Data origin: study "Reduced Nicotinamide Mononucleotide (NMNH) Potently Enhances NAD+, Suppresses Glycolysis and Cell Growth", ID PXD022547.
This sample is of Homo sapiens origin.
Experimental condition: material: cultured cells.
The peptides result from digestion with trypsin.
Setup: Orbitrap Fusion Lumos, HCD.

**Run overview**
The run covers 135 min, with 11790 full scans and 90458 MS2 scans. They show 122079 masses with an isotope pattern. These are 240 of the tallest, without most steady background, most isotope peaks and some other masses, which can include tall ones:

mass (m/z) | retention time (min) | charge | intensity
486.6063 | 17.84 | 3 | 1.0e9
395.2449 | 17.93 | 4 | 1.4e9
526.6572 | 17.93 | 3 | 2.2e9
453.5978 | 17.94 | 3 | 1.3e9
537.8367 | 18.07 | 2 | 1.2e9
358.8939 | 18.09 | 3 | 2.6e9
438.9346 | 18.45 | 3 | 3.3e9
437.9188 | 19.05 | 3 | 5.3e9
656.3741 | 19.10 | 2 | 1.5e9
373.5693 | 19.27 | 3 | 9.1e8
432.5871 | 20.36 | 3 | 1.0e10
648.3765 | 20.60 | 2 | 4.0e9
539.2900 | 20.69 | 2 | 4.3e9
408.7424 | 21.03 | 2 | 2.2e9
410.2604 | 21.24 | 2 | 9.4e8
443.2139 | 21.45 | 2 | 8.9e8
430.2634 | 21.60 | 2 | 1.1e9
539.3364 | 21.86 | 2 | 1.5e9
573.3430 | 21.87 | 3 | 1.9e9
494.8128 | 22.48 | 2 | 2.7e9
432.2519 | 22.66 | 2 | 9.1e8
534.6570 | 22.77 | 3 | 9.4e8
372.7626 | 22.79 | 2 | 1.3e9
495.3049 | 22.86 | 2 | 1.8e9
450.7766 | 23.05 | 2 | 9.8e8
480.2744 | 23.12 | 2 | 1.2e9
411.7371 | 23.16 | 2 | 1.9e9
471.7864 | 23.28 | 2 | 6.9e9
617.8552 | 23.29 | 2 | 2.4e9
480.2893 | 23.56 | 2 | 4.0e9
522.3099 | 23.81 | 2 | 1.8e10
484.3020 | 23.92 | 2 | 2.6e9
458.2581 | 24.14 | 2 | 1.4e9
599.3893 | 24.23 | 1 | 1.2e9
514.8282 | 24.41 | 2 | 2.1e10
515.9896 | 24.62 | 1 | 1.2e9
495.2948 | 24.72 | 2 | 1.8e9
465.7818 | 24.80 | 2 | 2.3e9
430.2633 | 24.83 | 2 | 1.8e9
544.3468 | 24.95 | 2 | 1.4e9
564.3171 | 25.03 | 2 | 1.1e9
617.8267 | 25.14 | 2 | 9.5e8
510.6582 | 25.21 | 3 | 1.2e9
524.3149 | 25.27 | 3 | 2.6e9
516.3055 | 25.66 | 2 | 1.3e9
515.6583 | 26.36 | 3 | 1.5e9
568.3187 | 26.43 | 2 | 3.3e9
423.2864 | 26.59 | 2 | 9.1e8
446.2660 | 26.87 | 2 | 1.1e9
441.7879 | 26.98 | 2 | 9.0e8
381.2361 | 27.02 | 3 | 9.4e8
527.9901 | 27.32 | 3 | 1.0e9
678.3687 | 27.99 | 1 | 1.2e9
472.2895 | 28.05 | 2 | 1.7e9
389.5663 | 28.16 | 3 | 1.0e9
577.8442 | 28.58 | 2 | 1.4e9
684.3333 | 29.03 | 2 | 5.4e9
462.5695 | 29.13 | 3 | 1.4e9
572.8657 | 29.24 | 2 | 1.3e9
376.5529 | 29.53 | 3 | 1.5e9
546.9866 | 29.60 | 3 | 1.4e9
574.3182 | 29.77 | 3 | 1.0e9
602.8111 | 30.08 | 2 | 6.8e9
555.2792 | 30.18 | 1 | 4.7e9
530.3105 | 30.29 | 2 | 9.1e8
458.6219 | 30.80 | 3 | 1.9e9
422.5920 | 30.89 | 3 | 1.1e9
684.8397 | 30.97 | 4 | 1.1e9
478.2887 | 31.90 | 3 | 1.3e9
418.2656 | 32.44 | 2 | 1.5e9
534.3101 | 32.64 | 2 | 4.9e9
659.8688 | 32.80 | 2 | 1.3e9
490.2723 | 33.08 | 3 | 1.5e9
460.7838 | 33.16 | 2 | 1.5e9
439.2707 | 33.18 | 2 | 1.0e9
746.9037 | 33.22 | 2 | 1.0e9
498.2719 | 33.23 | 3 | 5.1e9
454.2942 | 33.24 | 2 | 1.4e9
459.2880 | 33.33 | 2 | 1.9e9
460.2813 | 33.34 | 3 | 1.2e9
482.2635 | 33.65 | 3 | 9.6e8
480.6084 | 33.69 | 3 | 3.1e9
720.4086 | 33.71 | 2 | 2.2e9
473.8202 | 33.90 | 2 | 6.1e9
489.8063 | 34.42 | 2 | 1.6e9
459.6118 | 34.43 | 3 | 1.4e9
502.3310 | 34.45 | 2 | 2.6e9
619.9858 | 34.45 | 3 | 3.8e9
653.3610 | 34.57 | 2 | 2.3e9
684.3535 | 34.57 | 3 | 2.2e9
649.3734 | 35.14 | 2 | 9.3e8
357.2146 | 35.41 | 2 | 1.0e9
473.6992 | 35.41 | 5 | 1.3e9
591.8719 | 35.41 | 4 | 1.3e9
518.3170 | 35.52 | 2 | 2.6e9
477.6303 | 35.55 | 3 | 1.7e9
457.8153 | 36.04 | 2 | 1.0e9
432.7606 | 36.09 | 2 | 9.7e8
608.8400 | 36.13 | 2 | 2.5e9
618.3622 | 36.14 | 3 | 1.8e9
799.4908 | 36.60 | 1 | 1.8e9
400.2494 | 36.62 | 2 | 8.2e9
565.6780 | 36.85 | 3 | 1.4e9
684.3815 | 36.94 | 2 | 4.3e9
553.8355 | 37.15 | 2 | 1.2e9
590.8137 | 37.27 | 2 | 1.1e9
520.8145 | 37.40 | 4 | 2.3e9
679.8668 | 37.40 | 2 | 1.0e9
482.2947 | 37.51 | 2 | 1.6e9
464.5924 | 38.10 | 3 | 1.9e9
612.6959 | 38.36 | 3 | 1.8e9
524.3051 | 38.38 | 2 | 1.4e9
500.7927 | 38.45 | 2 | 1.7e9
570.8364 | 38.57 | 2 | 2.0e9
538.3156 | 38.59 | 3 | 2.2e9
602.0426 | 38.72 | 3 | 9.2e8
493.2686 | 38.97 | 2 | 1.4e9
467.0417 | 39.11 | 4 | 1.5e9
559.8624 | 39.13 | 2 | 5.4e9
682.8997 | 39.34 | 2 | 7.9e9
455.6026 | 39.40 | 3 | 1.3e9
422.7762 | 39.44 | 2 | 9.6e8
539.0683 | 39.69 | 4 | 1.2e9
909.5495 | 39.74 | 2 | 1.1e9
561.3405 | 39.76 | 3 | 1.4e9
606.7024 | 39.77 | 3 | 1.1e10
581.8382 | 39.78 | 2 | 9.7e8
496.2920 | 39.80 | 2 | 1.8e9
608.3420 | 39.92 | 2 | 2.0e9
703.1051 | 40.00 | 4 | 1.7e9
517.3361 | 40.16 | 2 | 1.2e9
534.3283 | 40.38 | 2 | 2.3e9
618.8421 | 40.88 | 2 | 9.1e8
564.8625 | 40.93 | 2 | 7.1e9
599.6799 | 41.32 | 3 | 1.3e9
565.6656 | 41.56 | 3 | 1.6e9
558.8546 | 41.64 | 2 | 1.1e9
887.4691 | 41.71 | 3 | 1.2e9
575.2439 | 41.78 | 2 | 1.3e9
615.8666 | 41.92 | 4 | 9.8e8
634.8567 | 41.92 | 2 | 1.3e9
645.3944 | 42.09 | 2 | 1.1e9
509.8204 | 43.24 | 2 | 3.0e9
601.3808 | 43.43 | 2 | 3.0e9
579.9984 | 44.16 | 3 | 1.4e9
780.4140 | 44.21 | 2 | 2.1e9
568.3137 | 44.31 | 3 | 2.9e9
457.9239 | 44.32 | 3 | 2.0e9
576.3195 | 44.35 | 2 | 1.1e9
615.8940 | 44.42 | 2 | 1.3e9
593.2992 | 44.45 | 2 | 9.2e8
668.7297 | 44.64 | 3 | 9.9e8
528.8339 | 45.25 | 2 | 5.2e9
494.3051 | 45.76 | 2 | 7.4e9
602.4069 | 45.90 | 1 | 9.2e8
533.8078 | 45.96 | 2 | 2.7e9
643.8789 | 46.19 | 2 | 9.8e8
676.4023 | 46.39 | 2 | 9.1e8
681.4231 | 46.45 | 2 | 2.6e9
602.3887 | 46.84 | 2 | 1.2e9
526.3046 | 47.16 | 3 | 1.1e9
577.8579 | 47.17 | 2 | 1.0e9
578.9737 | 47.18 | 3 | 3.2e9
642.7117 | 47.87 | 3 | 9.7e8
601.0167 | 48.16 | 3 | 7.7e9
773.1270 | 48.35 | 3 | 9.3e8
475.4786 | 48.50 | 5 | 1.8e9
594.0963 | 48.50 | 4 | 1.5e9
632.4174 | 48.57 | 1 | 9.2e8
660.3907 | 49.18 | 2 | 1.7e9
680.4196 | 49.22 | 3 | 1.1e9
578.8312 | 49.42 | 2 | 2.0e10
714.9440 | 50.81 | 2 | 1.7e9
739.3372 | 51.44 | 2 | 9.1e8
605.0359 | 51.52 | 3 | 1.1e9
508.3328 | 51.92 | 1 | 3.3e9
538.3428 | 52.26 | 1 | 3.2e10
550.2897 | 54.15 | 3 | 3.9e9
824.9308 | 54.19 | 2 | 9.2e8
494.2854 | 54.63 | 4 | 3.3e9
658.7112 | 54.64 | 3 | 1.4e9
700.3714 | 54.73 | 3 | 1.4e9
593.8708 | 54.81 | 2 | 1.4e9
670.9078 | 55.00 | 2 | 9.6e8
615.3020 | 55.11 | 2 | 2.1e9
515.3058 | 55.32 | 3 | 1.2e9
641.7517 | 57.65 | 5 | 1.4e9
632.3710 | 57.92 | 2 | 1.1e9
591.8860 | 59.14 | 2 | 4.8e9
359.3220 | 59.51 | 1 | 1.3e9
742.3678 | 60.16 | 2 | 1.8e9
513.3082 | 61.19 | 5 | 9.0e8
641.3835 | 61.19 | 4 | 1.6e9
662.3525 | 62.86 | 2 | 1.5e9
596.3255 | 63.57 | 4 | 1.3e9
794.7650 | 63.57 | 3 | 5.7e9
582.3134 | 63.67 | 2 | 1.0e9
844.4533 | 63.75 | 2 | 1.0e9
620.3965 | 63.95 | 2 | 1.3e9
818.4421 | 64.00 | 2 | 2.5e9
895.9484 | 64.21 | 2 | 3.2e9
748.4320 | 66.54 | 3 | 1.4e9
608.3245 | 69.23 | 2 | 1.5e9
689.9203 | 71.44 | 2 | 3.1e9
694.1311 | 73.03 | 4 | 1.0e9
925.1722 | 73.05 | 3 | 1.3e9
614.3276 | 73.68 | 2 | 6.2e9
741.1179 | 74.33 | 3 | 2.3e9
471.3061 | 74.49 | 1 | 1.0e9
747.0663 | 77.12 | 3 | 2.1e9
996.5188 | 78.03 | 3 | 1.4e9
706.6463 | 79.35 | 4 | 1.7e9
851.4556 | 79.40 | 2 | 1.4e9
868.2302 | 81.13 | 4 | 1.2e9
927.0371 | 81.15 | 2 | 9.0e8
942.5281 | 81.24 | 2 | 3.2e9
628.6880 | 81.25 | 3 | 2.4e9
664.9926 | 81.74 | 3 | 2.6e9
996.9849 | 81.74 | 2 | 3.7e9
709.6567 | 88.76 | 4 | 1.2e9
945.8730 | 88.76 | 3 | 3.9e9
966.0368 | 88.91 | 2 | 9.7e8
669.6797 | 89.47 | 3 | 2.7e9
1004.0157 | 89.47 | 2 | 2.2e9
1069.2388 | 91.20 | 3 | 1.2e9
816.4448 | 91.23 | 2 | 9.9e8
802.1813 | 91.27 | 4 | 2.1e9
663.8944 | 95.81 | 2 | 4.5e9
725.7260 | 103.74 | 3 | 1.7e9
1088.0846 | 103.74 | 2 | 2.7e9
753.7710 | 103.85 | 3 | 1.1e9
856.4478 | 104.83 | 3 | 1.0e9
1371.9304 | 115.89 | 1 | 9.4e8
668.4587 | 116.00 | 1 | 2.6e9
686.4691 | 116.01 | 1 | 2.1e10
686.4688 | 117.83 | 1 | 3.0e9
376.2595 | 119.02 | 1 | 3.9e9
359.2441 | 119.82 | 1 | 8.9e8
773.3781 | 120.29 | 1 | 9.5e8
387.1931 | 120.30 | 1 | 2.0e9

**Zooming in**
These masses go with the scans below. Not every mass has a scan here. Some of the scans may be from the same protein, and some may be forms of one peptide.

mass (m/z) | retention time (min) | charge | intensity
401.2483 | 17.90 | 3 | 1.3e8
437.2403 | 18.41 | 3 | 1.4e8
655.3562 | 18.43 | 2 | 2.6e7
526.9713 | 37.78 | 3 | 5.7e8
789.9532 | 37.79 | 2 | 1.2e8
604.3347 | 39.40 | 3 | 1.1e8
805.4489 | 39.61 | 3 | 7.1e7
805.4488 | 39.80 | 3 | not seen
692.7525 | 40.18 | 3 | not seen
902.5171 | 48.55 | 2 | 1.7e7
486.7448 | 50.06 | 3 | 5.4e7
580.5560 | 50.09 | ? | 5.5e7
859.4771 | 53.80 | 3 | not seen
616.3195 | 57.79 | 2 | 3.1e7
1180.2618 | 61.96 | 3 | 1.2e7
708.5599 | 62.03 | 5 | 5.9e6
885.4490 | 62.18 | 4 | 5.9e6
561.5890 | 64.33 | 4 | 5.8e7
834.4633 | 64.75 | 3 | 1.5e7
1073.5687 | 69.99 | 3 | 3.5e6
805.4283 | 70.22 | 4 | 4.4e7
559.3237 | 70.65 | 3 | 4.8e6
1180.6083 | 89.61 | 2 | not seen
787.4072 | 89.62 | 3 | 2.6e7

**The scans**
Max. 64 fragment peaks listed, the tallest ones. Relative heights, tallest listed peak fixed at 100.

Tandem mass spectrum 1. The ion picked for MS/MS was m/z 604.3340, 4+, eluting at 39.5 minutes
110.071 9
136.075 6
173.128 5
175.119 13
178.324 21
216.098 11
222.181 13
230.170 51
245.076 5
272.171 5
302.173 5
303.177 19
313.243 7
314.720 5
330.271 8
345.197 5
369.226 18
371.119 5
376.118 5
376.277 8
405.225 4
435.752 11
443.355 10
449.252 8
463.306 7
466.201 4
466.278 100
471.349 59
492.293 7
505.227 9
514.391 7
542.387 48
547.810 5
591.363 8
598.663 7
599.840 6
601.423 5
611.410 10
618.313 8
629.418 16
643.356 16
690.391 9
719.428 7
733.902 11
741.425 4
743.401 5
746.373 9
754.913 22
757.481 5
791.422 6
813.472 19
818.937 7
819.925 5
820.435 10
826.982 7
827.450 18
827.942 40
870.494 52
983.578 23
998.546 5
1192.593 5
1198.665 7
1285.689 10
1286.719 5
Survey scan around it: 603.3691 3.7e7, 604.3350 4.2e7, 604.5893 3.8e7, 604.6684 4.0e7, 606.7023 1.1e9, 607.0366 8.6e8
Proposed peptide: K[TMT6plex]LASQGDSISSQLGPIHPPPR
Probability: 90%
Source protein: Far upstream element-binding protein 2 (KHSRP, Q92945)
Matched peaks: y1 at 175.119 | y2 at 272.171 | y3 at 369.226 | y4 at 466.278 | y5(2+) at 302.173 | y7 at 813.472 | y8 at 870.494 | y8(2+) at 435.752 | y9 at 983.578 | y9(2+) at 492.293 | y11 at 1198.665 | y11(2+) at 599.840 | y12 at 1285.689 | y12(2+) at 643.356 | y14(2+) at 743.401 | b2 at 471.349 | b3 at 542.387 | b4 at 629.418 | b5 at 757.481 | y4-NH3 at 449.252 | y10-NH3(2+) at 547.810 | y16-H2O(2+) at 820.435 | b4-H2O at 611.410 | b8-H2O at 998.546 | a1 at 330.271 | a2 at 443.355 | a3 at 514.391 | a4 at 601.423 | int(SQ) at 216.098 | int(GPIH) at 405.225 | imm. H at 110.071 | cleaved tag at 230.170

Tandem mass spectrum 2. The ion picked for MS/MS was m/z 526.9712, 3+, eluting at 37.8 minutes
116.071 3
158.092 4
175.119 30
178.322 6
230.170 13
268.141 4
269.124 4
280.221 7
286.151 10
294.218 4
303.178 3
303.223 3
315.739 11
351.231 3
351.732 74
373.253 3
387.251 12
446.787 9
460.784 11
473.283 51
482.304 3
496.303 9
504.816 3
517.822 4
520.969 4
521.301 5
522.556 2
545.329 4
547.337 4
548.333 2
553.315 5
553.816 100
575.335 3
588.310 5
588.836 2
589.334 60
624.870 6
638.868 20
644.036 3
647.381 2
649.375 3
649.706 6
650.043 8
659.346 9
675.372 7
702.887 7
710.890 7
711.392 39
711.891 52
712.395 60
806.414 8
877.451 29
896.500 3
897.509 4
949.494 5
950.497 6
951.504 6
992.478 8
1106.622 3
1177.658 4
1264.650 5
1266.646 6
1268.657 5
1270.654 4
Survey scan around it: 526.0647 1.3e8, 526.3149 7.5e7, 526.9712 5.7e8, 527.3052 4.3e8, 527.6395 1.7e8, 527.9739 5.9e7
Proposed peptide: [TMT6plex]-K[TMT6plex]DAFADAVQR
Probability: 99%
Source protein: Far upstream element-binding protein 2 (KHSRP, Q92945)
Matched peaks: y1 at 175.119 | y2 at 303.178 | y4 at 473.283 | y5 at 588.310 | y6 at 659.346 | y7 at 806.414 | y8 at 877.451 | y9 at 992.478 | b1(2+) at 294.218 | b2(2+) at 351.732 | b3(2+) at 387.251 | b4(2+) at 460.784 | b5(2+) at 496.303 | b6 at 1106.622 | b6(2+) at 553.816 | b7 at 1177.658 | b7(2+) at 589.334 | b8(2+) at 638.868 | y1-NH3 at 158.092 | y2-NH3 at 286.151 | precursor-H2O(3+) at 520.969 | precursor-NH3(3+) at 521.301 | cleaved tag at 230.170

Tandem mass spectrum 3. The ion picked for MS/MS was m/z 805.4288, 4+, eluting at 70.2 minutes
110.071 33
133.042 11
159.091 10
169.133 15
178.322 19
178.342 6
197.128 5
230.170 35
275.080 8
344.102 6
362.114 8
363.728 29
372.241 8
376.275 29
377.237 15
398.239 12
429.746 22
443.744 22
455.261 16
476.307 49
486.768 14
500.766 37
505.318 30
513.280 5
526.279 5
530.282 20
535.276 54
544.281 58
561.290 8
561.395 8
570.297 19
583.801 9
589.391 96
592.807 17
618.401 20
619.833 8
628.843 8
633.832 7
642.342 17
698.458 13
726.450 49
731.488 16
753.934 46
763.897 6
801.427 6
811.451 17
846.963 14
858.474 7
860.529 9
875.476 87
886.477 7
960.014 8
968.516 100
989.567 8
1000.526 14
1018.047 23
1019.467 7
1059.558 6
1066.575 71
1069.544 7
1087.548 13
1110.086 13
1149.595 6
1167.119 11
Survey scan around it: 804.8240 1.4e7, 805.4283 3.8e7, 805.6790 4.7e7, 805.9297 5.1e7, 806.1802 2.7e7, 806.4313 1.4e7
Proposed peptide: [TMT6plex]-FVIHC[Carbamidomethyl]NSPVWGADK[TMT6plex]C[Carbamidomethyl]EELLEK[TMT6plex]
Probability: 99%
Source protein: Core histone macro-H2A.1 (MACROH2A1, O75367)
Matched peaks: y1 at 376.275 | y2 at 505.318 | y3 at 618.401 | y4 at 731.488 | y5 at 860.529 | y6 at 989.567 | y7 at 1149.595 | y8(2+) at 753.934 | y9(2+) at 811.451 | y10(2+) at 846.963 | y11(2+) at 875.476 | y12(2+) at 968.516 | y13(2+) at 1018.047 | y14(2+) at 1066.575 | y15(2+) at 1110.086 | y16(2+) at 1167.119 | b1 at 377.237 | b2 at 476.307 | b3 at 589.391 | b4 at 726.450 | b4(2+) at 363.728 | b5 at 886.477 | b5(2+) at 443.744 | b6 at 1000.526 | b6(2+) at 500.766 | b7 at 1087.548 | b7(2+) at 544.281 | b8(2+) at 592.807 | b9(2+) at 642.342 | b11(2+) at 763.897 | b7-H2O at 1069.544 | b7-H2O(2+) at 535.276 | b8-H2O(2+) at 583.801 | b9-NH3(2+) at 633.832 | a3 at 561.395 | a4 at 698.458 | a7 at 1059.558 | int(PV-CO) at 169.133 | int(PV) at 197.128 | int(C[Carbamidomethyl]N) at 275.080 | int(C[Carbamidomethyl]NS-H2O) at 344.102 | int(C[Carbamidomethyl]NS) at 362.114 | imm. H at 110.071 | imm. C(cam) at 133.042 | imm. W at 159.091 | cleaved tag at 230.170

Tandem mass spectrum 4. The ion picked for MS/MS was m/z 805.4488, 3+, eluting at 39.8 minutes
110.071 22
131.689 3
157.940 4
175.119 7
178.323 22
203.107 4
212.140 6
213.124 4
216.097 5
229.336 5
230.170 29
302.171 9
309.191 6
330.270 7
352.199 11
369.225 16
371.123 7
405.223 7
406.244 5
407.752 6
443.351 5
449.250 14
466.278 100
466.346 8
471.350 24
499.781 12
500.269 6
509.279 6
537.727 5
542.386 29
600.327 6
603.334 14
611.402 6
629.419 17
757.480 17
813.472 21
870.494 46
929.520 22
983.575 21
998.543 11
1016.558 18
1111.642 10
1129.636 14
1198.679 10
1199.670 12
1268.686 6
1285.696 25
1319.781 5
The same neutral mass as scan 1, at another charge and at about the same time. Shared peaks include that scan's y3, y4, y5(2+), y7, y8, y9, y11 and y12.
Proposed peptide: K[TMT6plex]LASQGDSISSQLGPIHPPPR
Probability: 95%
Close rivals: [TMT6plex]-KLASQGDSISSQLGPIHPPPR (confidence 5%)
The fragments leave the site open.
Source protein: Far upstream element-binding protein 2 (KHSRP, Q92945)
Matched peaks for the leading candidate: y1 at 175.119 | y3 at 369.225 | y4 at 466.278 | y5 at 603.334 | y5(2+) at 302.171 | y7 at 813.472 | y8 at 870.494 | y9 at 983.575 | y10 at 1111.642 | y11 at 1198.679 | y12 at 1285.696 | b2 at 471.350 | b3 at 542.386 | b4 at 629.419 | b5 at 757.480 | b6(2+) at 407.752 | b7 at 929.520 | b8 at 1016.558 | b9 at 1129.636 | y3-NH3 at 352.199 | y4-NH3 at 449.250 | y12-NH3 at 1268.686 | b4-H2O at 611.402 | b8-H2O at 998.543 | b8-H2O(2+) at 499.781 | b8-NH3(2+) at 500.269 | b10-NH3(2+) at 600.327 | a1 at 330.270 | a2 at 443.351 | int(SQ) at 216.097 | int(GPIH) at 405.223 | imm. H at 110.071 | cleaved tag at 230.170

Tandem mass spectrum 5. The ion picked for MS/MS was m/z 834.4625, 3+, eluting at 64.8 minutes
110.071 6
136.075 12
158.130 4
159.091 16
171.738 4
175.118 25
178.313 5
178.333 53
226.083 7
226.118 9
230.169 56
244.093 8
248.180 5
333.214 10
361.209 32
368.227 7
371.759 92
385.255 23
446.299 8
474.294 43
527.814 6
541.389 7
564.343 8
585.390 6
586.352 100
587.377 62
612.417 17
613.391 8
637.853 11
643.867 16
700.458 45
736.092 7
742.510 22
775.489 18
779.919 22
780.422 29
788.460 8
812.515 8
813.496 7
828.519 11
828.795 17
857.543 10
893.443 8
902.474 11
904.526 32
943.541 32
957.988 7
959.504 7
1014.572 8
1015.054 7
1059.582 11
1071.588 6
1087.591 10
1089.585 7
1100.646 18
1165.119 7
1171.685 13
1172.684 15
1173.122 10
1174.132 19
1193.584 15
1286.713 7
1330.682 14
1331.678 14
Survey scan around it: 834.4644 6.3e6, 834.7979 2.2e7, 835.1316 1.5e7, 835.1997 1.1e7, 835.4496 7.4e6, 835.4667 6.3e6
Proposed peptide: [TMT6plex]-MILIQDGSQN[Deamidated]TNVDK[TMT6plex]PLR
Probability: 98%
Source protein: Far upstream element-binding protein 2 (KHSRP, Q92945)
Matched peaks: y1 at 175.118 | y3 at 385.255 | y4 at 742.510 | y4(2+) at 371.759 | y5 at 857.543 | y8 at 1171.685 | y8(2+) at 586.352 | y9 at 1286.713 | y9(2+) at 643.867 | y12(2+) at 779.919 | b1 at 361.209 | b2 at 474.294 | b3 at 587.377 | b4 at 700.458 | b5 at 828.519 | b6 at 943.541 | b8 at 1087.591 | b10 at 1330.682 | y3-NH3 at 368.227 | a1 at 333.214 | a2 at 446.299 | precursor-NH3(3+) at 828.795 | int(QD) at 244.093 | cleaved tag at 230.169 | y12(2+) 13C at 780.422 | y8 13C at 1172.684 | b10 13C at 1331.678

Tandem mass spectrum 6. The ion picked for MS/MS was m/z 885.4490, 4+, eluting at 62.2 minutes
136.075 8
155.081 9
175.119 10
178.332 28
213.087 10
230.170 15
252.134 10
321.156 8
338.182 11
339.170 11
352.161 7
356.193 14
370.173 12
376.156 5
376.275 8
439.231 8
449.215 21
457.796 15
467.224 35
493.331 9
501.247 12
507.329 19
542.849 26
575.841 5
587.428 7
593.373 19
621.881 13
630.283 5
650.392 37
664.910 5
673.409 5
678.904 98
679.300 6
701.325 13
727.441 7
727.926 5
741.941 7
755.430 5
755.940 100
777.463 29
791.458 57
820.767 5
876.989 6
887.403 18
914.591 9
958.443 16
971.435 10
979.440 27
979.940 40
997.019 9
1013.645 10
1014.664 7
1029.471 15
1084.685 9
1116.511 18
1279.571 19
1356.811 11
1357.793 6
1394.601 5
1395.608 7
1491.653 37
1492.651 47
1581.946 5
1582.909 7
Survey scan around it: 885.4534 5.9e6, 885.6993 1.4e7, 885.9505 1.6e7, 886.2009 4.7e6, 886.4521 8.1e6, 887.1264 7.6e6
Proposed peptide: [TMT6plex]-K[TMT6plex]QAQVATGGGPGAPPGSQPDYSAAWAEYYR
Probability: 99%
Source protein: Far upstream element-binding protein 2 (KHSRP, Q92945)
Matched peaks: y1 at 175.119 | y2 at 338.182 | y3 at 501.247 | y4 at 630.283 | y5 at 701.325 | y6 at 887.403 | y7 at 958.443 | y8 at 1029.471 | y9 at 1116.511 | y10 at 1279.571 | y11 at 1394.601 | y12 at 1491.653 | y17(2+) at 979.440 | b1 at 587.428 | b4 at 914.591 | b4(2+) at 457.796 | b5 at 1013.645 | b5(2+) at 507.329 | b6 at 1084.685 | b6(2+) at 542.849 | b7(2+) at 593.373 | b8(2+) at 621.881 | b9(2+) at 650.392 | b10 at 1356.811 | b10(2+) at 678.904 | b12(2+) at 755.940 | b13(2+) at 791.458 | y2-NH3 at 321.156 | int(GP) at 155.081 | int(PD) at 213.087 | int(PPG) at 252.134 | int(PGSQ) at 370.173 | int(PPGSQ) at 467.224 | imm. Y at 136.075 | cleaved tag at 230.170 | y17(2+) 13C at 979.940 | y11 13C at 1395.608 | y12 13C at 1492.651

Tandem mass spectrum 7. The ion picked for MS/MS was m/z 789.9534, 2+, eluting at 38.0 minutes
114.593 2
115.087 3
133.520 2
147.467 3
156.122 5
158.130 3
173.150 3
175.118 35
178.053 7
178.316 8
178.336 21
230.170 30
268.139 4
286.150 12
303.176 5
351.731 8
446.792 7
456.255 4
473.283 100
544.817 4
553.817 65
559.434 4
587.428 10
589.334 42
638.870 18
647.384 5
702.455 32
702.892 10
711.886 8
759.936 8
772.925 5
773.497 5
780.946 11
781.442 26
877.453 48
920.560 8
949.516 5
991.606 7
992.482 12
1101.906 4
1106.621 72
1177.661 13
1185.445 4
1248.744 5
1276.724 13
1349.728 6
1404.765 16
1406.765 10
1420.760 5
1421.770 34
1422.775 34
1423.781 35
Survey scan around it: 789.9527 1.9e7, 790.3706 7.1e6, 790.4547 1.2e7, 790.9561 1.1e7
Same neutral mass as scan 2, in a different charge state and at about the same time. Shared peaks include that scan's b7, b7(2+), b8(2+), y1, y2, y4, y8 and y9.
Proposed peptide: [TMT6plex]-K[TMT6plex]DAFADAVQR
Probability: 99%
Source protein: Far upstream element-binding protein 2 (KHSRP, Q92945)
Matched peaks: y1 at 175.118 | y2 at 303.176 | y4 at 473.283 | y8 at 877.453 | y9 at 992.482 | b1 at 587.428 | b2 at 702.455 | b3 at 773.497 | b4 at 920.560 | b5 at 991.606 | b6 at 1106.621 | b6(2+) at 553.817 | b7 at 1177.661 | b7(2+) at 589.334 | b8 at 1276.724 | b8(2+) at 638.870 | b9(2+) at 702.892 | y2-NH3 at 286.150 | y4-NH3 at 456.255 | b6-H2O(2+) at 544.817 | a1 at 559.434 | precursor-H2O(2+) at 780.946 | precursor-NH3(2+) at 781.442 | cleaved tag at 230.170

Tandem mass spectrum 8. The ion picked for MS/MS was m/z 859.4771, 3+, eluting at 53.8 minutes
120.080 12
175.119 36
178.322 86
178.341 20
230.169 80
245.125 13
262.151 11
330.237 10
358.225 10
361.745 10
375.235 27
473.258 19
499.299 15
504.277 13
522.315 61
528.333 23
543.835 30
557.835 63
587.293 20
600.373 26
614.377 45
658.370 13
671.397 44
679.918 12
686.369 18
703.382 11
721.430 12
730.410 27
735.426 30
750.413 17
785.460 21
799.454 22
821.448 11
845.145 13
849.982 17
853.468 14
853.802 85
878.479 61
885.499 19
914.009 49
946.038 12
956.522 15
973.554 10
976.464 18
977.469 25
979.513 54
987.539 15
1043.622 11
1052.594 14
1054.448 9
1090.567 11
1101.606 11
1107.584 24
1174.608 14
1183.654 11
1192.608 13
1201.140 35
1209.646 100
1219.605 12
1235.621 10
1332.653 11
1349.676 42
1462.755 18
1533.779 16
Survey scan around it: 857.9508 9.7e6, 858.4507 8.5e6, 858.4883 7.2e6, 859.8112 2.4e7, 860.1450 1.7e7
Proposed peptide: [TMT6plex]-GGENVK[TMT6plex]AINQQTGAFVEISR
Probability: 99%
Source protein: Far upstream element-binding protein 2 (KHSRP, Q92945)
Matched peaks: y1 at 175.119 | y2 at 262.151 | y3 at 375.235 | y4 at 504.277 | y6 at 750.413 | y7 at 821.448 | y8 at 878.479 | y9 at 979.513 | y10 at 1107.584 | y11 at 1235.621 | y12 at 1349.676 | y13 at 1462.755 | y14 at 1533.779 | y15(2+) at 946.038 | y17(2+) at 1052.594 | b3 at 473.258 | b4 at 587.293 | b5 at 686.369 | b6 at 1043.622 | b6(2+) at 522.315 | b7(2+) at 557.835 | b8(2+) at 614.377 | b9(2+) at 671.397 | b10(2+) at 735.426 | b11(2+) at 799.454 | b12(2+) at 849.982 | b14(2+) at 914.009 | b15(2+) at 987.539 | b17(2+) at 1101.606 | y2-NH3 at 245.125 | y10-NH3 at 1090.567 | y12-NH3 at 1332.653 | a5 at 658.370 | precursor-H2O(3+) at 853.468 | precursor-NH3(3+) at 853.802 | imm. F at 120.080 | cleaved tag at 230.169

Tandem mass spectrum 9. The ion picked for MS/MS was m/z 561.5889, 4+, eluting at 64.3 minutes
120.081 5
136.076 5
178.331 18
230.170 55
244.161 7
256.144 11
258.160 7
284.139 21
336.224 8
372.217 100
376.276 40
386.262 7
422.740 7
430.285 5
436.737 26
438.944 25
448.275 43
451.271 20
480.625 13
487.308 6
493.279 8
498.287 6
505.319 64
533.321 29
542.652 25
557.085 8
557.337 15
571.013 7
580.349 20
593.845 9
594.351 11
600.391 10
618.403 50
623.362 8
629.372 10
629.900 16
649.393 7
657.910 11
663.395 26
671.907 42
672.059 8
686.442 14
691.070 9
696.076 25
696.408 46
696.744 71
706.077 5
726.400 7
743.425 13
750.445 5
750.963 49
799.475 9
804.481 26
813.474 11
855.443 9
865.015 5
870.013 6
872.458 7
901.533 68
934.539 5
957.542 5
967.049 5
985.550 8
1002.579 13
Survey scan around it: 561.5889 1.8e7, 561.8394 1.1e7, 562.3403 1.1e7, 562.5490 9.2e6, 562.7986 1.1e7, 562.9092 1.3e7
Proposed peptide: [TMT6plex]-RELDELK[TMT6plex]PWIEK[TMT6plex]
Probability: 99%
Source protein: U4/U6 small nuclear ribonucleoprotein Prp3 (PRPF3, O43395)
Matched peaks: y1 at 376.276 | y2 at 505.319 | y3 at 618.403 | y4 at 804.481 | y5 at 901.533 | y5(2+) at 451.271 | y6(2+) at 629.900 | y7(2+) at 686.442 | y8(2+) at 750.963 | y10(2+) at 865.015 | b2(2+) at 258.160 | b4 at 743.425 | b4(2+) at 372.217 | b5(2+) at 436.737 | b6 at 985.550 | b6(2+) at 493.279 | b7(2+) at 671.907 | b7(3+) at 448.275 | b8(3+) at 480.625 | b9(2+) at 813.474 | b9(3+) at 542.652 | b10(2+) at 870.013 | b10(3+) at 580.349 | b11(2+) at 934.539 | b11(3+) at 623.362 | y2-H2O at 487.308 | y3-H2O at 600.391 | y9-H2O(2+) at 799.475 | b2-NH3 at 498.287 | b4-NH3 at 726.400 | b5-NH3 at 855.443 | b7-NH3(2+) at 663.395 | precursor-H2O(4+) at 557.085 | precursor-NH3(4+) at 557.337 | int(PW-CO) at 256.144 | int(PW) at 284.139 | cleaved tag at 230.170

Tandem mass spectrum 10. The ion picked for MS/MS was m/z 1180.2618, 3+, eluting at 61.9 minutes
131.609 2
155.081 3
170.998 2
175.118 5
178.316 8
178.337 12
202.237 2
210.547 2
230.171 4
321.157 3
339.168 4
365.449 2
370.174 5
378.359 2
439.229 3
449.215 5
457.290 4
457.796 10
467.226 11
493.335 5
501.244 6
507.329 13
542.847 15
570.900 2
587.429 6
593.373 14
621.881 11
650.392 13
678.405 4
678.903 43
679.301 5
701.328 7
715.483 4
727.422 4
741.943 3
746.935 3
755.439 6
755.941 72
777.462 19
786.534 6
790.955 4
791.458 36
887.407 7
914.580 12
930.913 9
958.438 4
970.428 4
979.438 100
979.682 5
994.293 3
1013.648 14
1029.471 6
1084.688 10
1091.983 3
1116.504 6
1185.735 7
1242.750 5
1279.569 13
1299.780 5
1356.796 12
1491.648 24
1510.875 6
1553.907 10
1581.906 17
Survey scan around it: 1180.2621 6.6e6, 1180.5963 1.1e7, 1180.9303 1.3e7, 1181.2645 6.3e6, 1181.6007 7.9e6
The same neutral mass as scan 6, in a different charge state and at about the same time. Shared peaks include scan 6's y5, y6, y7, y8, y9, y10, y12 and y17(2+).
Proposed peptide: [TMT6plex]-K[TMT6plex]QAQVATGGGPGAPPGSQPDYSAAWAEYYR
Probability: 99%
Source protein: Far upstream element-binding protein 2 (KHSRP, Q92945)
Matched peaks: y1 at 175.118 | y3 at 501.244 | y5 at 701.328 | y6 at 887.407 | y7 at 958.438 | y8 at 1029.471 | y9 at 1116.504 | y10 at 1279.569 | y12 at 1491.648 | y16(2+) at 930.913 | y17(2+) at 979.438 | y20(2+) at 1091.983 | b1 at 587.429 | b2 at 715.483 | b3 at 786.534 | b4 at 914.580 | b4(2+) at 457.796 | b5 at 1013.648 | b5(2+) at 507.329 | b6 at 1084.688 | b6(2+) at 542.847 | b7 at 1185.735 | b7(2+) at 593.373 | b8 at 1242.750 | b8(2+) at 621.881 | b9 at 1299.780 | b9(2+) at 650.392 | b10 at 1356.796 | b10(2+) at 678.903 | b11(2+) at 727.422 | b12 at 1510.875 | b12(2+) at 755.941 | b13 at 1581.906 | b13(2+) at 791.458 | y2-NH3 at 321.157 | y17-H2O(2+) at 970.428 | b12-H2O(2+) at 746.935 | a13 at 1553.907 | int(GP) at 155.081 | int(PPGS) at 339.168 | int(PGSQ) at 370.174 | int(PPGSQ) at 467.226 | cleaved tag at 230.171

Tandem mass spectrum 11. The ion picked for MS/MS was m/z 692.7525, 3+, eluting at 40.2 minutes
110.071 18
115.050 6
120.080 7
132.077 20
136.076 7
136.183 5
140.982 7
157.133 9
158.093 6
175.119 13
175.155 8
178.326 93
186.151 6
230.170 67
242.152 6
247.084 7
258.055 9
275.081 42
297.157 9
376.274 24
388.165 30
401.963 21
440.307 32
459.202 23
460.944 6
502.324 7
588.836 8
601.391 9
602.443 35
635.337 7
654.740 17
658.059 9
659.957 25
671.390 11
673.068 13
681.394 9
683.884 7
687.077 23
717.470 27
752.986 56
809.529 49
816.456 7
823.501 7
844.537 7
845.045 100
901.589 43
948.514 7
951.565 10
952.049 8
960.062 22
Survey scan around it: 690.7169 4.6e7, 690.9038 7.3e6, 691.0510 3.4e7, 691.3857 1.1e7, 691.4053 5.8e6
Proposed peptide: NC[Carbamidomethyl]LALADDK[TMT6plex]K[TMT6plex]LK[TMT6plex]
Probability: 99%
Source protein: Core histone macro-H2A.1 (MACROH2A1, O75367)
Matched peaks: y1 at 376.274 | y4(2+) at 602.443 | y5(2+) at 659.957 | y6(2+) at 717.470 | y7(2+) at 752.986 | y8(2+) at 809.529 | y9(2+) at 845.045 | y10(2+) at 901.589 | y10(3+) at 601.391 | y11(3+) at 654.740 | b2 at 275.081 | b3 at 388.165 | b4 at 459.202 | b2-NH3 at 258.055 | a2 at 247.084 | precursor-NH3(3+) at 687.077 | cleaved tag at 230.170

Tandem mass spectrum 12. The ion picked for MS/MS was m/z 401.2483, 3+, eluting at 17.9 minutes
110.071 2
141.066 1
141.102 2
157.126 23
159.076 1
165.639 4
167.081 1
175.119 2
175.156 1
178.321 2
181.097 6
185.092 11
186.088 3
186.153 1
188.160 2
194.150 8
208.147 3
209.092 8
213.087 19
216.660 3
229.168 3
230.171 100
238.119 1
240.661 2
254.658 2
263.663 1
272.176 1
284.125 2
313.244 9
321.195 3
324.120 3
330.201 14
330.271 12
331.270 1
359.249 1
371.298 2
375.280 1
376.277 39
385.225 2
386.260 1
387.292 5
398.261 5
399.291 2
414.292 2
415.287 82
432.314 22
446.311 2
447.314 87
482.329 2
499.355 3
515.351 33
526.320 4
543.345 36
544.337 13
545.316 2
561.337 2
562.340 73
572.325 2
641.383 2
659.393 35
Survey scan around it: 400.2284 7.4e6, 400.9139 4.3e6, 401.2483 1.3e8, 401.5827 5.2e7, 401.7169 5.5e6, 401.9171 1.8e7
Proposed peptide: [TMT6plex]-NLSNPAK[TMT6plex]
Probability: 80%
Source protein: U4/U6 small nuclear ribonucleoprotein Prp3 (PRPF3, O43395), if the peptide is right
Matched peaks: y1 at 376.277 | y2 at 447.314 | b3 at 544.337 | y1-NH3 at 359.249 | y4-NH3 at 641.383 | y4-NH3(2+) at 321.195 | b3-H2O at 526.320 | cleaved tag at 230.171

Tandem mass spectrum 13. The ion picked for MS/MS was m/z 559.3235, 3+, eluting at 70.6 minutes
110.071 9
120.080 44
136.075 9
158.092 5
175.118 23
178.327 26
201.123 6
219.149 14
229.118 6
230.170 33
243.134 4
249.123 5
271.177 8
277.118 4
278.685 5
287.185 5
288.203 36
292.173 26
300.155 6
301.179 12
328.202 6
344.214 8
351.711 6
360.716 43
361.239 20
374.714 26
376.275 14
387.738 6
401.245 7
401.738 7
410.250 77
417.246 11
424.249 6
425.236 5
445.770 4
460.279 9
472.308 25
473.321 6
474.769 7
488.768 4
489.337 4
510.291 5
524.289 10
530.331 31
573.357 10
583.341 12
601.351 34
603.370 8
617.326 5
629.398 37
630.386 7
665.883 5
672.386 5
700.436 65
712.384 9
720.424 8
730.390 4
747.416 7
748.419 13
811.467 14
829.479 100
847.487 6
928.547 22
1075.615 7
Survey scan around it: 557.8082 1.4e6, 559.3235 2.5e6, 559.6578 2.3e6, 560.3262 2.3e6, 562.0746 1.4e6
Proposed peptide: GGK[TMT6plex]EFVEAVLELR
Probability: 99%
Source protein: Core histone macro-H2A.1 (MACROH2A1, O75367)
Matched peaks: y1 at 175.118 | y2 at 288.203 | y3 at 417.246 | y4 at 530.331 | y5 at 629.398 | y6 at 700.436 | y7 at 829.479 | y8 at 928.547 | y9 at 1075.615 | b3 at 472.308 | b4 at 601.351 | b4(2+) at 301.179 | b5 at 748.419 | b5(2+) at 374.714 | b6 at 847.487 | b6(2+) at 424.249 | b7(2+) at 488.768 | b8(2+) at 524.289 | y1-NH3 at 158.092 | y2-NH3 at 271.177 | y7-H2O at 811.467 | b4-H2O at 583.341 | b4-H2O(2+) at 292.173 | a4 at 573.357 | a5 at 720.424 | int(VE-CO) at 201.123 | int(VE) at 229.118 | int(LE) at 243.134 | int(EF-CO) at 249.123 | int(EF) at 277.118 | int(VEA) at 300.155 | imm. F at 120.080 | cleaved tag at 230.170

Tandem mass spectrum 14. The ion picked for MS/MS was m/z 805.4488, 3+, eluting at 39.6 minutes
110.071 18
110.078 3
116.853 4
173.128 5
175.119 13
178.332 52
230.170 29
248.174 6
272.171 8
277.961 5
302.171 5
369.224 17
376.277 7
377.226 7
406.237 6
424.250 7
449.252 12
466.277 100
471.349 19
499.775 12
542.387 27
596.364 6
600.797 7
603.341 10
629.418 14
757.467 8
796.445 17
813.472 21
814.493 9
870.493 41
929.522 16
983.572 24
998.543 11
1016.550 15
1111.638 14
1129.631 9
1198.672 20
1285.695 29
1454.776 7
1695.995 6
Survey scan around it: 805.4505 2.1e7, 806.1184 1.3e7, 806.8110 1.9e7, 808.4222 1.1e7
The same precursor as scan 4 and at about the same time. Recurring here: that scan's y5, y5(2+), y7, y8, y9, y10, y11 and y12.
Proposed peptide: K[TMT6plex]LASQGDSISSQLGPIHPPPR
Probability: 95%
Source protein: Far upstream element-binding protein 2 (KHSRP, Q92945)
Matched peaks: y1 at 175.119 | y2 at 272.171 | y3 at 369.224 | y4 at 466.277 | y5 at 603.341 | y5(2+) at 302.171 | y7 at 813.472 | y8 at 870.493 | y9 at 983.572 | y10 at 1111.638 | y11 at 1198.672 | y12 at 1285.695 | b2 at 471.349 | b3 at 542.387 | b4 at 629.418 | b5 at 757.467 | b6 at 814.493 | b7 at 929.522 | b8 at 1016.550 | b9 at 1129.631 | y4-NH3 at 449.252 | y7-NH3 at 796.445 | b8-H2O at 998.543 | b8-H2O(2+) at 499.775 | imm. H at 110.071 | cleaved tag at 230.170

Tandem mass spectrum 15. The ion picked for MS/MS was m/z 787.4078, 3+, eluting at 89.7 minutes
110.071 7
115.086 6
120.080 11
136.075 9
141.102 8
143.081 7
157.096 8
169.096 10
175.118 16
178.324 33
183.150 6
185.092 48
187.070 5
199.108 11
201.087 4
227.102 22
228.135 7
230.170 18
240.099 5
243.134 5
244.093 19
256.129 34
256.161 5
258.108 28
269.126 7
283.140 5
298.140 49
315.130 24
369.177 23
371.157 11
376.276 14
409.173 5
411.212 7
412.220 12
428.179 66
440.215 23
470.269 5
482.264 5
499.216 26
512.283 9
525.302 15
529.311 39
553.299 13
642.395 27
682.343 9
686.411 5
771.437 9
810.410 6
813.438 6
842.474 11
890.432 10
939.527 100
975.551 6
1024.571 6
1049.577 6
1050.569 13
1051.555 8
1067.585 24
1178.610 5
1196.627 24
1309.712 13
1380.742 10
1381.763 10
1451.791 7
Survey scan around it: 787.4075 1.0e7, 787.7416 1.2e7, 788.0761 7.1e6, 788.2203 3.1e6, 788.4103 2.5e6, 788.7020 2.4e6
Proposed peptide: [Acetyl]-AAADGALPEAAALEQPAELPASVR
Probability: 99%
Source protein: DNA repair protein complementing XP-A cells (XPA, P23025)
Matched peaks: y1 at 175.118 | y5 at 529.311 | y6 at 642.395 | y7 at 771.437 | y8 at 842.474 | y9 at 939.527 | y9(2+) at 470.269 | y10 at 1067.585 | y11 at 1196.627 | y12 at 1309.712 | y13 at 1380.742 | y14 at 1451.791 | b2 at 185.092 | b3 at 256.129 | b4 at 371.157 | b5 at 428.179 | b6 at 499.216 | y5-NH3 at 512.283 | y10-H2O at 1049.577 | y10-NH3 at 1050.569 | y11-H2O at 1178.610 | a2 at 157.096 | a3 at 228.135 | int(AA-CO) at 115.086 | int(PA-CO) at 141.102 | int(AA) at 143.081 | int(PA) at 169.096 | int(AD) at 187.070 | int(PE-CO) at 199.108 | int(EA) at 201.087 | int(PE) at 227.102 | int(EQ-H2O) at 240.099 | int(LE) at 243.134 | int(ADG) at 244.093 | int(EQ) at 258.108 | int(PEA) at 298.140 | int(AADG) at 315.130 | int(PEAA) at 369.177 | int(PEAAA) at 440.215 | int(PEAAAL) at 553.299

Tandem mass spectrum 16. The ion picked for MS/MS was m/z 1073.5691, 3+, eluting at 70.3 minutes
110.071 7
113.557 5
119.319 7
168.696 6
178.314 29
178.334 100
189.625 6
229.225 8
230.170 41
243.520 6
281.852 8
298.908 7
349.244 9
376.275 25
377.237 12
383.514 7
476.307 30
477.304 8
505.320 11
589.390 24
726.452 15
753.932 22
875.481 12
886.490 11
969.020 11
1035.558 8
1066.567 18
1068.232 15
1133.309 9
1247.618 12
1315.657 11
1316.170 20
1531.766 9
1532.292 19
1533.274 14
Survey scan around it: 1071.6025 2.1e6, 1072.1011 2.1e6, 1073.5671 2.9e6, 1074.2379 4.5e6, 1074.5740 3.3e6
The same neutral mass as scan 3, in a different charge state and at about the same time. Shared peaks include that scan's b3, b4, b5, y1, y2, y8(2+), y11(2+) and y14(2+).
Proposed peptide: [TMT6plex]-FVIHC[Carbamidomethyl]NSPVWGADK[TMT6plex]C[Carbamidomethyl]EELLEK[TMT6plex]
Probability: 99%
Source protein: Core histone macro-H2A.1 (MACROH2A1, O75367)
Matched peaks: y1 at 376.275 | y2 at 505.320 | y8(2+) at 753.932 | y11(2+) at 875.481 | y14(2+) at 1066.567 | y18(2+) at 1315.657 | b1 at 377.237 | b2 at 476.307 | b3 at 589.390 | b4 at 726.452 | b5 at 886.490 | b14(2+) at 1035.558 | a1 at 349.244 | imm. H at 110.071 | cleaved tag at 230.170 | y18(2+) 13C at 1316.170

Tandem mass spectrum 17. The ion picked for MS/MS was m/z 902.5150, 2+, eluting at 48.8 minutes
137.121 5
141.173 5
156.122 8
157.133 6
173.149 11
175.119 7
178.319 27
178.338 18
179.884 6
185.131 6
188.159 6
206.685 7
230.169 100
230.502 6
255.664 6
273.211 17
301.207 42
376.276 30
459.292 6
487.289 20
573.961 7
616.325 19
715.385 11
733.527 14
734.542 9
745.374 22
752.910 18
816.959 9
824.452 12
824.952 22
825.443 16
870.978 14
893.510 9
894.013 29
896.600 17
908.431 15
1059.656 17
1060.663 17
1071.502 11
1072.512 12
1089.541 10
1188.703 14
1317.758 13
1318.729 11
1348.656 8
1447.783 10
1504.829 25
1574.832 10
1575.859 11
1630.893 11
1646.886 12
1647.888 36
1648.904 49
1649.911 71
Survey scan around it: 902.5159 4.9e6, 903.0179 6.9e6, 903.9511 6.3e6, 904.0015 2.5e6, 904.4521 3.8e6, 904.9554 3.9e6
Proposed peptide: [TMT6plex]-AWEEYYK[TMT6plex]K[TMT6plex]
Probability: 99%
Source protein: Far upstream element-binding protein 2 (KHSRP, Q92945) (or a close relative)
Matched peaks: y1 at 376.276 | y2 at 733.527 | y3 at 896.600 | y4 at 1059.656 | y5 at 1188.703 | y6 at 1317.758 | b1 at 301.207 | b2 at 487.289 | b3 at 616.325 | b4 at 745.374 | b5 at 908.431 | b6 at 1071.502 | a1 at 273.211 | a2 at 459.292 | precursor-H2O(2+) at 893.510 | precursor-NH3(2+) at 894.013 | cleaved tag at 230.169 | y4 13C at 1060.663 | b6 13C at 1072.512

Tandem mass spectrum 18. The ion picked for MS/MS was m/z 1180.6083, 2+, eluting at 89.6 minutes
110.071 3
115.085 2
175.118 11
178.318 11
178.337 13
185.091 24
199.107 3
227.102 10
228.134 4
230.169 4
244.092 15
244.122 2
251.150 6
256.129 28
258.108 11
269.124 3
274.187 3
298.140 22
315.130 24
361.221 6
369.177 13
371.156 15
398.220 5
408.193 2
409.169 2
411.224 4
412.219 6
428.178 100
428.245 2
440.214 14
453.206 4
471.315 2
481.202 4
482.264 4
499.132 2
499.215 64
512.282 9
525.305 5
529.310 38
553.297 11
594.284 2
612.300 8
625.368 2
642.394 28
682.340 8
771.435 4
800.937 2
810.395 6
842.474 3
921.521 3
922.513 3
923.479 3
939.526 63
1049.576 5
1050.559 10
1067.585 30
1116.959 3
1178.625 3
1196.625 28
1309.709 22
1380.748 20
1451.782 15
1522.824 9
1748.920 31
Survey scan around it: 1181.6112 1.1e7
The same neutral mass as scan 15, in a different charge state and at about the same time. Recurring here: that scan's y7, y8, y9, y10, y11, y12, y13 and y14.
Proposed peptide: [Acetyl]-AAADGALPEAAALEQPAELPASVR
Probability: 99%
Source protein: DNA repair protein complementing XP-A cells (XPA, P23025)
Matched peaks: y1 at 175.118 | y2 at 274.187 | y3 at 361.221 | y5 at 529.310 | y6 at 642.394 | y7 at 771.435 | y8 at 842.474 | y9 at 939.526 | y10 at 1067.585 | y11 at 1196.625 | y12 at 1309.709 | y13 at 1380.748 | y14 at 1451.782 | y15 at 1522.824 | y17 at 1748.920 | b2 at 185.091 | b3 at 256.129 | b4 at 371.156 | b5 at 428.178 | b6 at 499.215 | b7 at 612.300 | y5-NH3 at 512.282 | y6-NH3 at 625.368 | y9-H2O at 921.521 | y10-H2O at 1049.576 | y10-NH3 at 1050.559 | y11-H2O at 1178.625 | b6-H2O at 481.202 | b7-H2O at 594.284 | a3 at 228.134 | int(PE-CO) at 199.107 | int(PE) at 227.102 | int(ADG) at 244.092 | int(EQ) at 258.108 | int(PEA) at 298.140 | int(AADG) at 315.130 | int(PEAA) at 369.177 | int(ALPE) at 411.224 | int(PEAAA) at 440.214 | int(PEAAAL) at 553.297

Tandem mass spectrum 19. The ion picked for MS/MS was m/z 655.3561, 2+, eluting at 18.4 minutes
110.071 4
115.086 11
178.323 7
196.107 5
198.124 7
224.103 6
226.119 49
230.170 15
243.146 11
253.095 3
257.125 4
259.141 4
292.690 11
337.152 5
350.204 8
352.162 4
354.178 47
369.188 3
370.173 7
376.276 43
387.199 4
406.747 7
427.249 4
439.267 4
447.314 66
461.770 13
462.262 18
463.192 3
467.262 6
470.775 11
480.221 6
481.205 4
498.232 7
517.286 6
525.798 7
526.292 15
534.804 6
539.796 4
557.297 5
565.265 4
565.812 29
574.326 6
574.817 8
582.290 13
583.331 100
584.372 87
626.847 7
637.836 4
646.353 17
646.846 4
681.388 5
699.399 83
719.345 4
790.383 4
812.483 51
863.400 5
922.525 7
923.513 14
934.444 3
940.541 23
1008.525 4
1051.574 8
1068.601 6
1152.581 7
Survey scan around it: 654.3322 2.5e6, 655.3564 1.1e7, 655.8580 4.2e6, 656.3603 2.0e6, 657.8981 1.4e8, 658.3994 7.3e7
Proposed peptide: GSPQQIDHAK[TMT6plex]
Probability: 99%
Source protein: Far upstream element-binding protein 2 (KHSRP, Q92945)
Matched peaks: y1 at 376.276 | y2 at 447.314 | y3 at 584.372 | y4 at 699.399 | y5 at 812.483 | y5(2+) at 406.747 | y6 at 940.541 | y6(2+) at 470.775 | y7 at 1068.601 | y7(2+) at 534.804 | y8(2+) at 583.331 | y9(2+) at 626.847 | b4 at 370.173 | b5 at 498.232 | b8 at 863.400 | b9 at 934.444 | y4-H2O at 681.388 | y6-H2O at 922.525 | y6-NH3 at 923.513 | y6-H2O(2+) at 461.770 | y6-NH3(2+) at 462.262 | y7-NH3 at 1051.574 | y7-H2O(2+) at 525.798 | y7-NH3(2+) at 526.292 | y8-H2O(2+) at 574.326 | y8-NH3(2+) at 574.817 | b3-H2O at 224.103 | b4-H2O at 352.162 | b5-H2O at 480.221 | b5-NH3 at 481.205 | precursor-H2O(2+) at 646.353 | precursor-NH3(2+) at 646.846 | int(PQ-CO) at 198.124 | int(PQ) at 226.119 | int(DH) at 253.095 | int(QQ) at 257.125 | int(PQQ) at 354.178 | int(PQQI) at 467.262 | int(PQQID) at 582.290 | int(PQQIDH) at 719.345 | imm. H at 110.071 | cleaved tag at 230.170

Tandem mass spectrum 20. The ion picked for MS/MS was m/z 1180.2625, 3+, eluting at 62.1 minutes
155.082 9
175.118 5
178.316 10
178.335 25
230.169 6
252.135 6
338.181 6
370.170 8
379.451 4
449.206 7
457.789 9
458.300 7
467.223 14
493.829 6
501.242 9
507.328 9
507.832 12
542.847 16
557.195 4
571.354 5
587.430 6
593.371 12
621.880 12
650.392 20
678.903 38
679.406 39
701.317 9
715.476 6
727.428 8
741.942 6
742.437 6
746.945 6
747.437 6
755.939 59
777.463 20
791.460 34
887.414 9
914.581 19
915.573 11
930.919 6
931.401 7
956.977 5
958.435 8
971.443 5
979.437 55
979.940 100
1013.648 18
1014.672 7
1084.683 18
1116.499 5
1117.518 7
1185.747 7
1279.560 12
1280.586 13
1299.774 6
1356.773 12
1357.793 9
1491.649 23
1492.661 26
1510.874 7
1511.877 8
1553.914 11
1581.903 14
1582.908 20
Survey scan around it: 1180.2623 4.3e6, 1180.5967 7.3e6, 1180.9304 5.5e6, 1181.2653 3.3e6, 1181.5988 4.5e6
Same neutral mass as scan 6, in a different charge state and at about the same time. Shared peaks include that scan's y2, y3, y5, y7, y9, y10, y12 and y17(2+).
Proposed peptide: [TMT6plex]-K[TMT6plex]QAQVATGGGPGAPPGSQPDYSAAWAEYYR
Probability: 99%
Source protein: Far upstream element-binding protein 2 (KHSRP, Q92945)
Matched peaks: y1 at 175.118 | y2 at 338.181 | y3 at 501.242 | y5 at 701.317 | y7 at 958.435 | y9 at 1116.499 | y10 at 1279.560 | y12 at 1491.649 | y16(2+) at 930.919 | y17(2+) at 979.437 | b1 at 587.430 | b2 at 715.476 | b4 at 914.581 | b4(2+) at 457.789 | b5 at 1013.648 | b5(2+) at 507.328 | b6 at 1084.683 | b6(2+) at 542.847 | b7 at 1185.747 | b7(2+) at 593.371 | b8(2+) at 621.880 | b9 at 1299.774 | b9(2+) at 650.392 | b10(2+) at 678.903 | b11(2+) at 727.428 | b12 at 1510.874 | b12(2+) at 755.939 | b13 at 1581.903 | b13(2+) at 791.460 | a13 at 1553.914 | int(GP) at 155.082 | int(PPG) at 252.135 | int(PGSQ) at 370.170 | int(PPGSQ) at 467.223 | cleaved tag at 230.169 | b5(2+) 13C at 507.832 | b10(2+) 13C at 679.406 | y17(2+) 13C at 979.940 | y12 13C at 1492.661 | b12 13C at 1511.877 | b13 13C at 1582.908

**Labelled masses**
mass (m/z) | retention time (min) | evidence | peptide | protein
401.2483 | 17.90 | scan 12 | [TMT6plex]-NLSNPAK[TMT6plex] (uncertain) | PRPF3, if the peptide is right
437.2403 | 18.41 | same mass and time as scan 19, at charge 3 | GSPQQIDHAK[TMT6plex] | KHSRP
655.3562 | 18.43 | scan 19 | GSPQQIDHAK[TMT6plex] | KHSRP
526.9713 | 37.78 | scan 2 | [TMT6plex]-K[TMT6plex]DAFADAVQR | KHSRP
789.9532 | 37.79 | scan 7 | [TMT6plex]-K[TMT6plex]DAFADAVQR | KHSRP
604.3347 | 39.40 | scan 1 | K[TMT6plex]LASQGDSISSQLGPIHPPPR | KHSRP
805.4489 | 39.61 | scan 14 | K[TMT6plex]LASQGDSISSQLGPIHPPPR | KHSRP
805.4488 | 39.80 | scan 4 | K[TMT6plex]LASQGDSISSQLGPIHPPPR (site uncertain) | KHSRP
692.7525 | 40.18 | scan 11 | NC[Carbamidomethyl]LALADDK[TMT6plex]K[TMT6plex]LK[TMT6plex] | MACROH2A1
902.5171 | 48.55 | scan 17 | [TMT6plex]-AWEEYYK[TMT6plex]K[TMT6plex] | KHSRP (or a close relative)
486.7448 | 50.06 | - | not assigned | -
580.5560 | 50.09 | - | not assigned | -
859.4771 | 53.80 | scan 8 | [TMT6plex]-GGENVK[TMT6plex]AINQQTGAFVEISR | KHSRP
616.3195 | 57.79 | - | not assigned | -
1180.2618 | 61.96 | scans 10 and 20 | [TMT6plex]-K[TMT6plex]QAQVATGGGPGAPPGSQPDYSAAWAEYYR | KHSRP
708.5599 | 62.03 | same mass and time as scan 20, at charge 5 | [TMT6plex]-K[TMT6plex]QAQVATGGGPGAPPGSQPDYSAAWAEYYR | KHSRP
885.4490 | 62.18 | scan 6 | [TMT6plex]-K[TMT6plex]QAQVATGGGPGAPPGSQPDYSAAWAEYYR | KHSRP
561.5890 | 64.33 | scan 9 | [TMT6plex]-RELDELK[TMT6plex]PWIEK[TMT6plex] | PRPF3
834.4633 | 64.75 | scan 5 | [TMT6plex]-MILIQDGSQN[Deamidated]TNVDK[TMT6plex]PLR | KHSRP
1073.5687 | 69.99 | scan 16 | [TMT6plex]-FVIHC[Carbamidomethyl]NSPVWGADK[TMT6plex]C[Carbamidomethyl]EELLEK[TMT6plex] | MACROH2A1
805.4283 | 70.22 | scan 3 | [TMT6plex]-FVIHC[Carbamidomethyl]NSPVWGADK[TMT6plex]C[Carbamidomethyl]EELLEK[TMT6plex] | MACROH2A1
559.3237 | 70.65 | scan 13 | GGK[TMT6plex]EFVEAVLELR | MACROH2A1
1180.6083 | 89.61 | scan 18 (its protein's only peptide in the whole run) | [Acetyl]-AAADGALPEAAALEQPAELPASVR | XPA (rests on one peptide)
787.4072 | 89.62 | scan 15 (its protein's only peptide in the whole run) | [Acetyl]-AAADGALPEAAALEQPAELPASVR | XPA (rests on one peptide)

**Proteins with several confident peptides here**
- Scans 1, 2, 4, 5, 6, 7, 8, 10, 14, 17, 19 and 20: 7 peptides of Far upstream element-binding protein 2 (KHSRP, Q92945). These scans cover residues 71-80, 122-142, 267-284, 443-462, 479-488, 621-628 and 654-683 of its 711 residues. 1 of the peptides could also come from a close relative.
- Scans 3, 11, 13 and 16: 3 peptides of Core histone macro-H2A.1 (MACROH2A1, O75367). These scans cover residues 234-246, 269-289 and 293-304 of its 369 residues.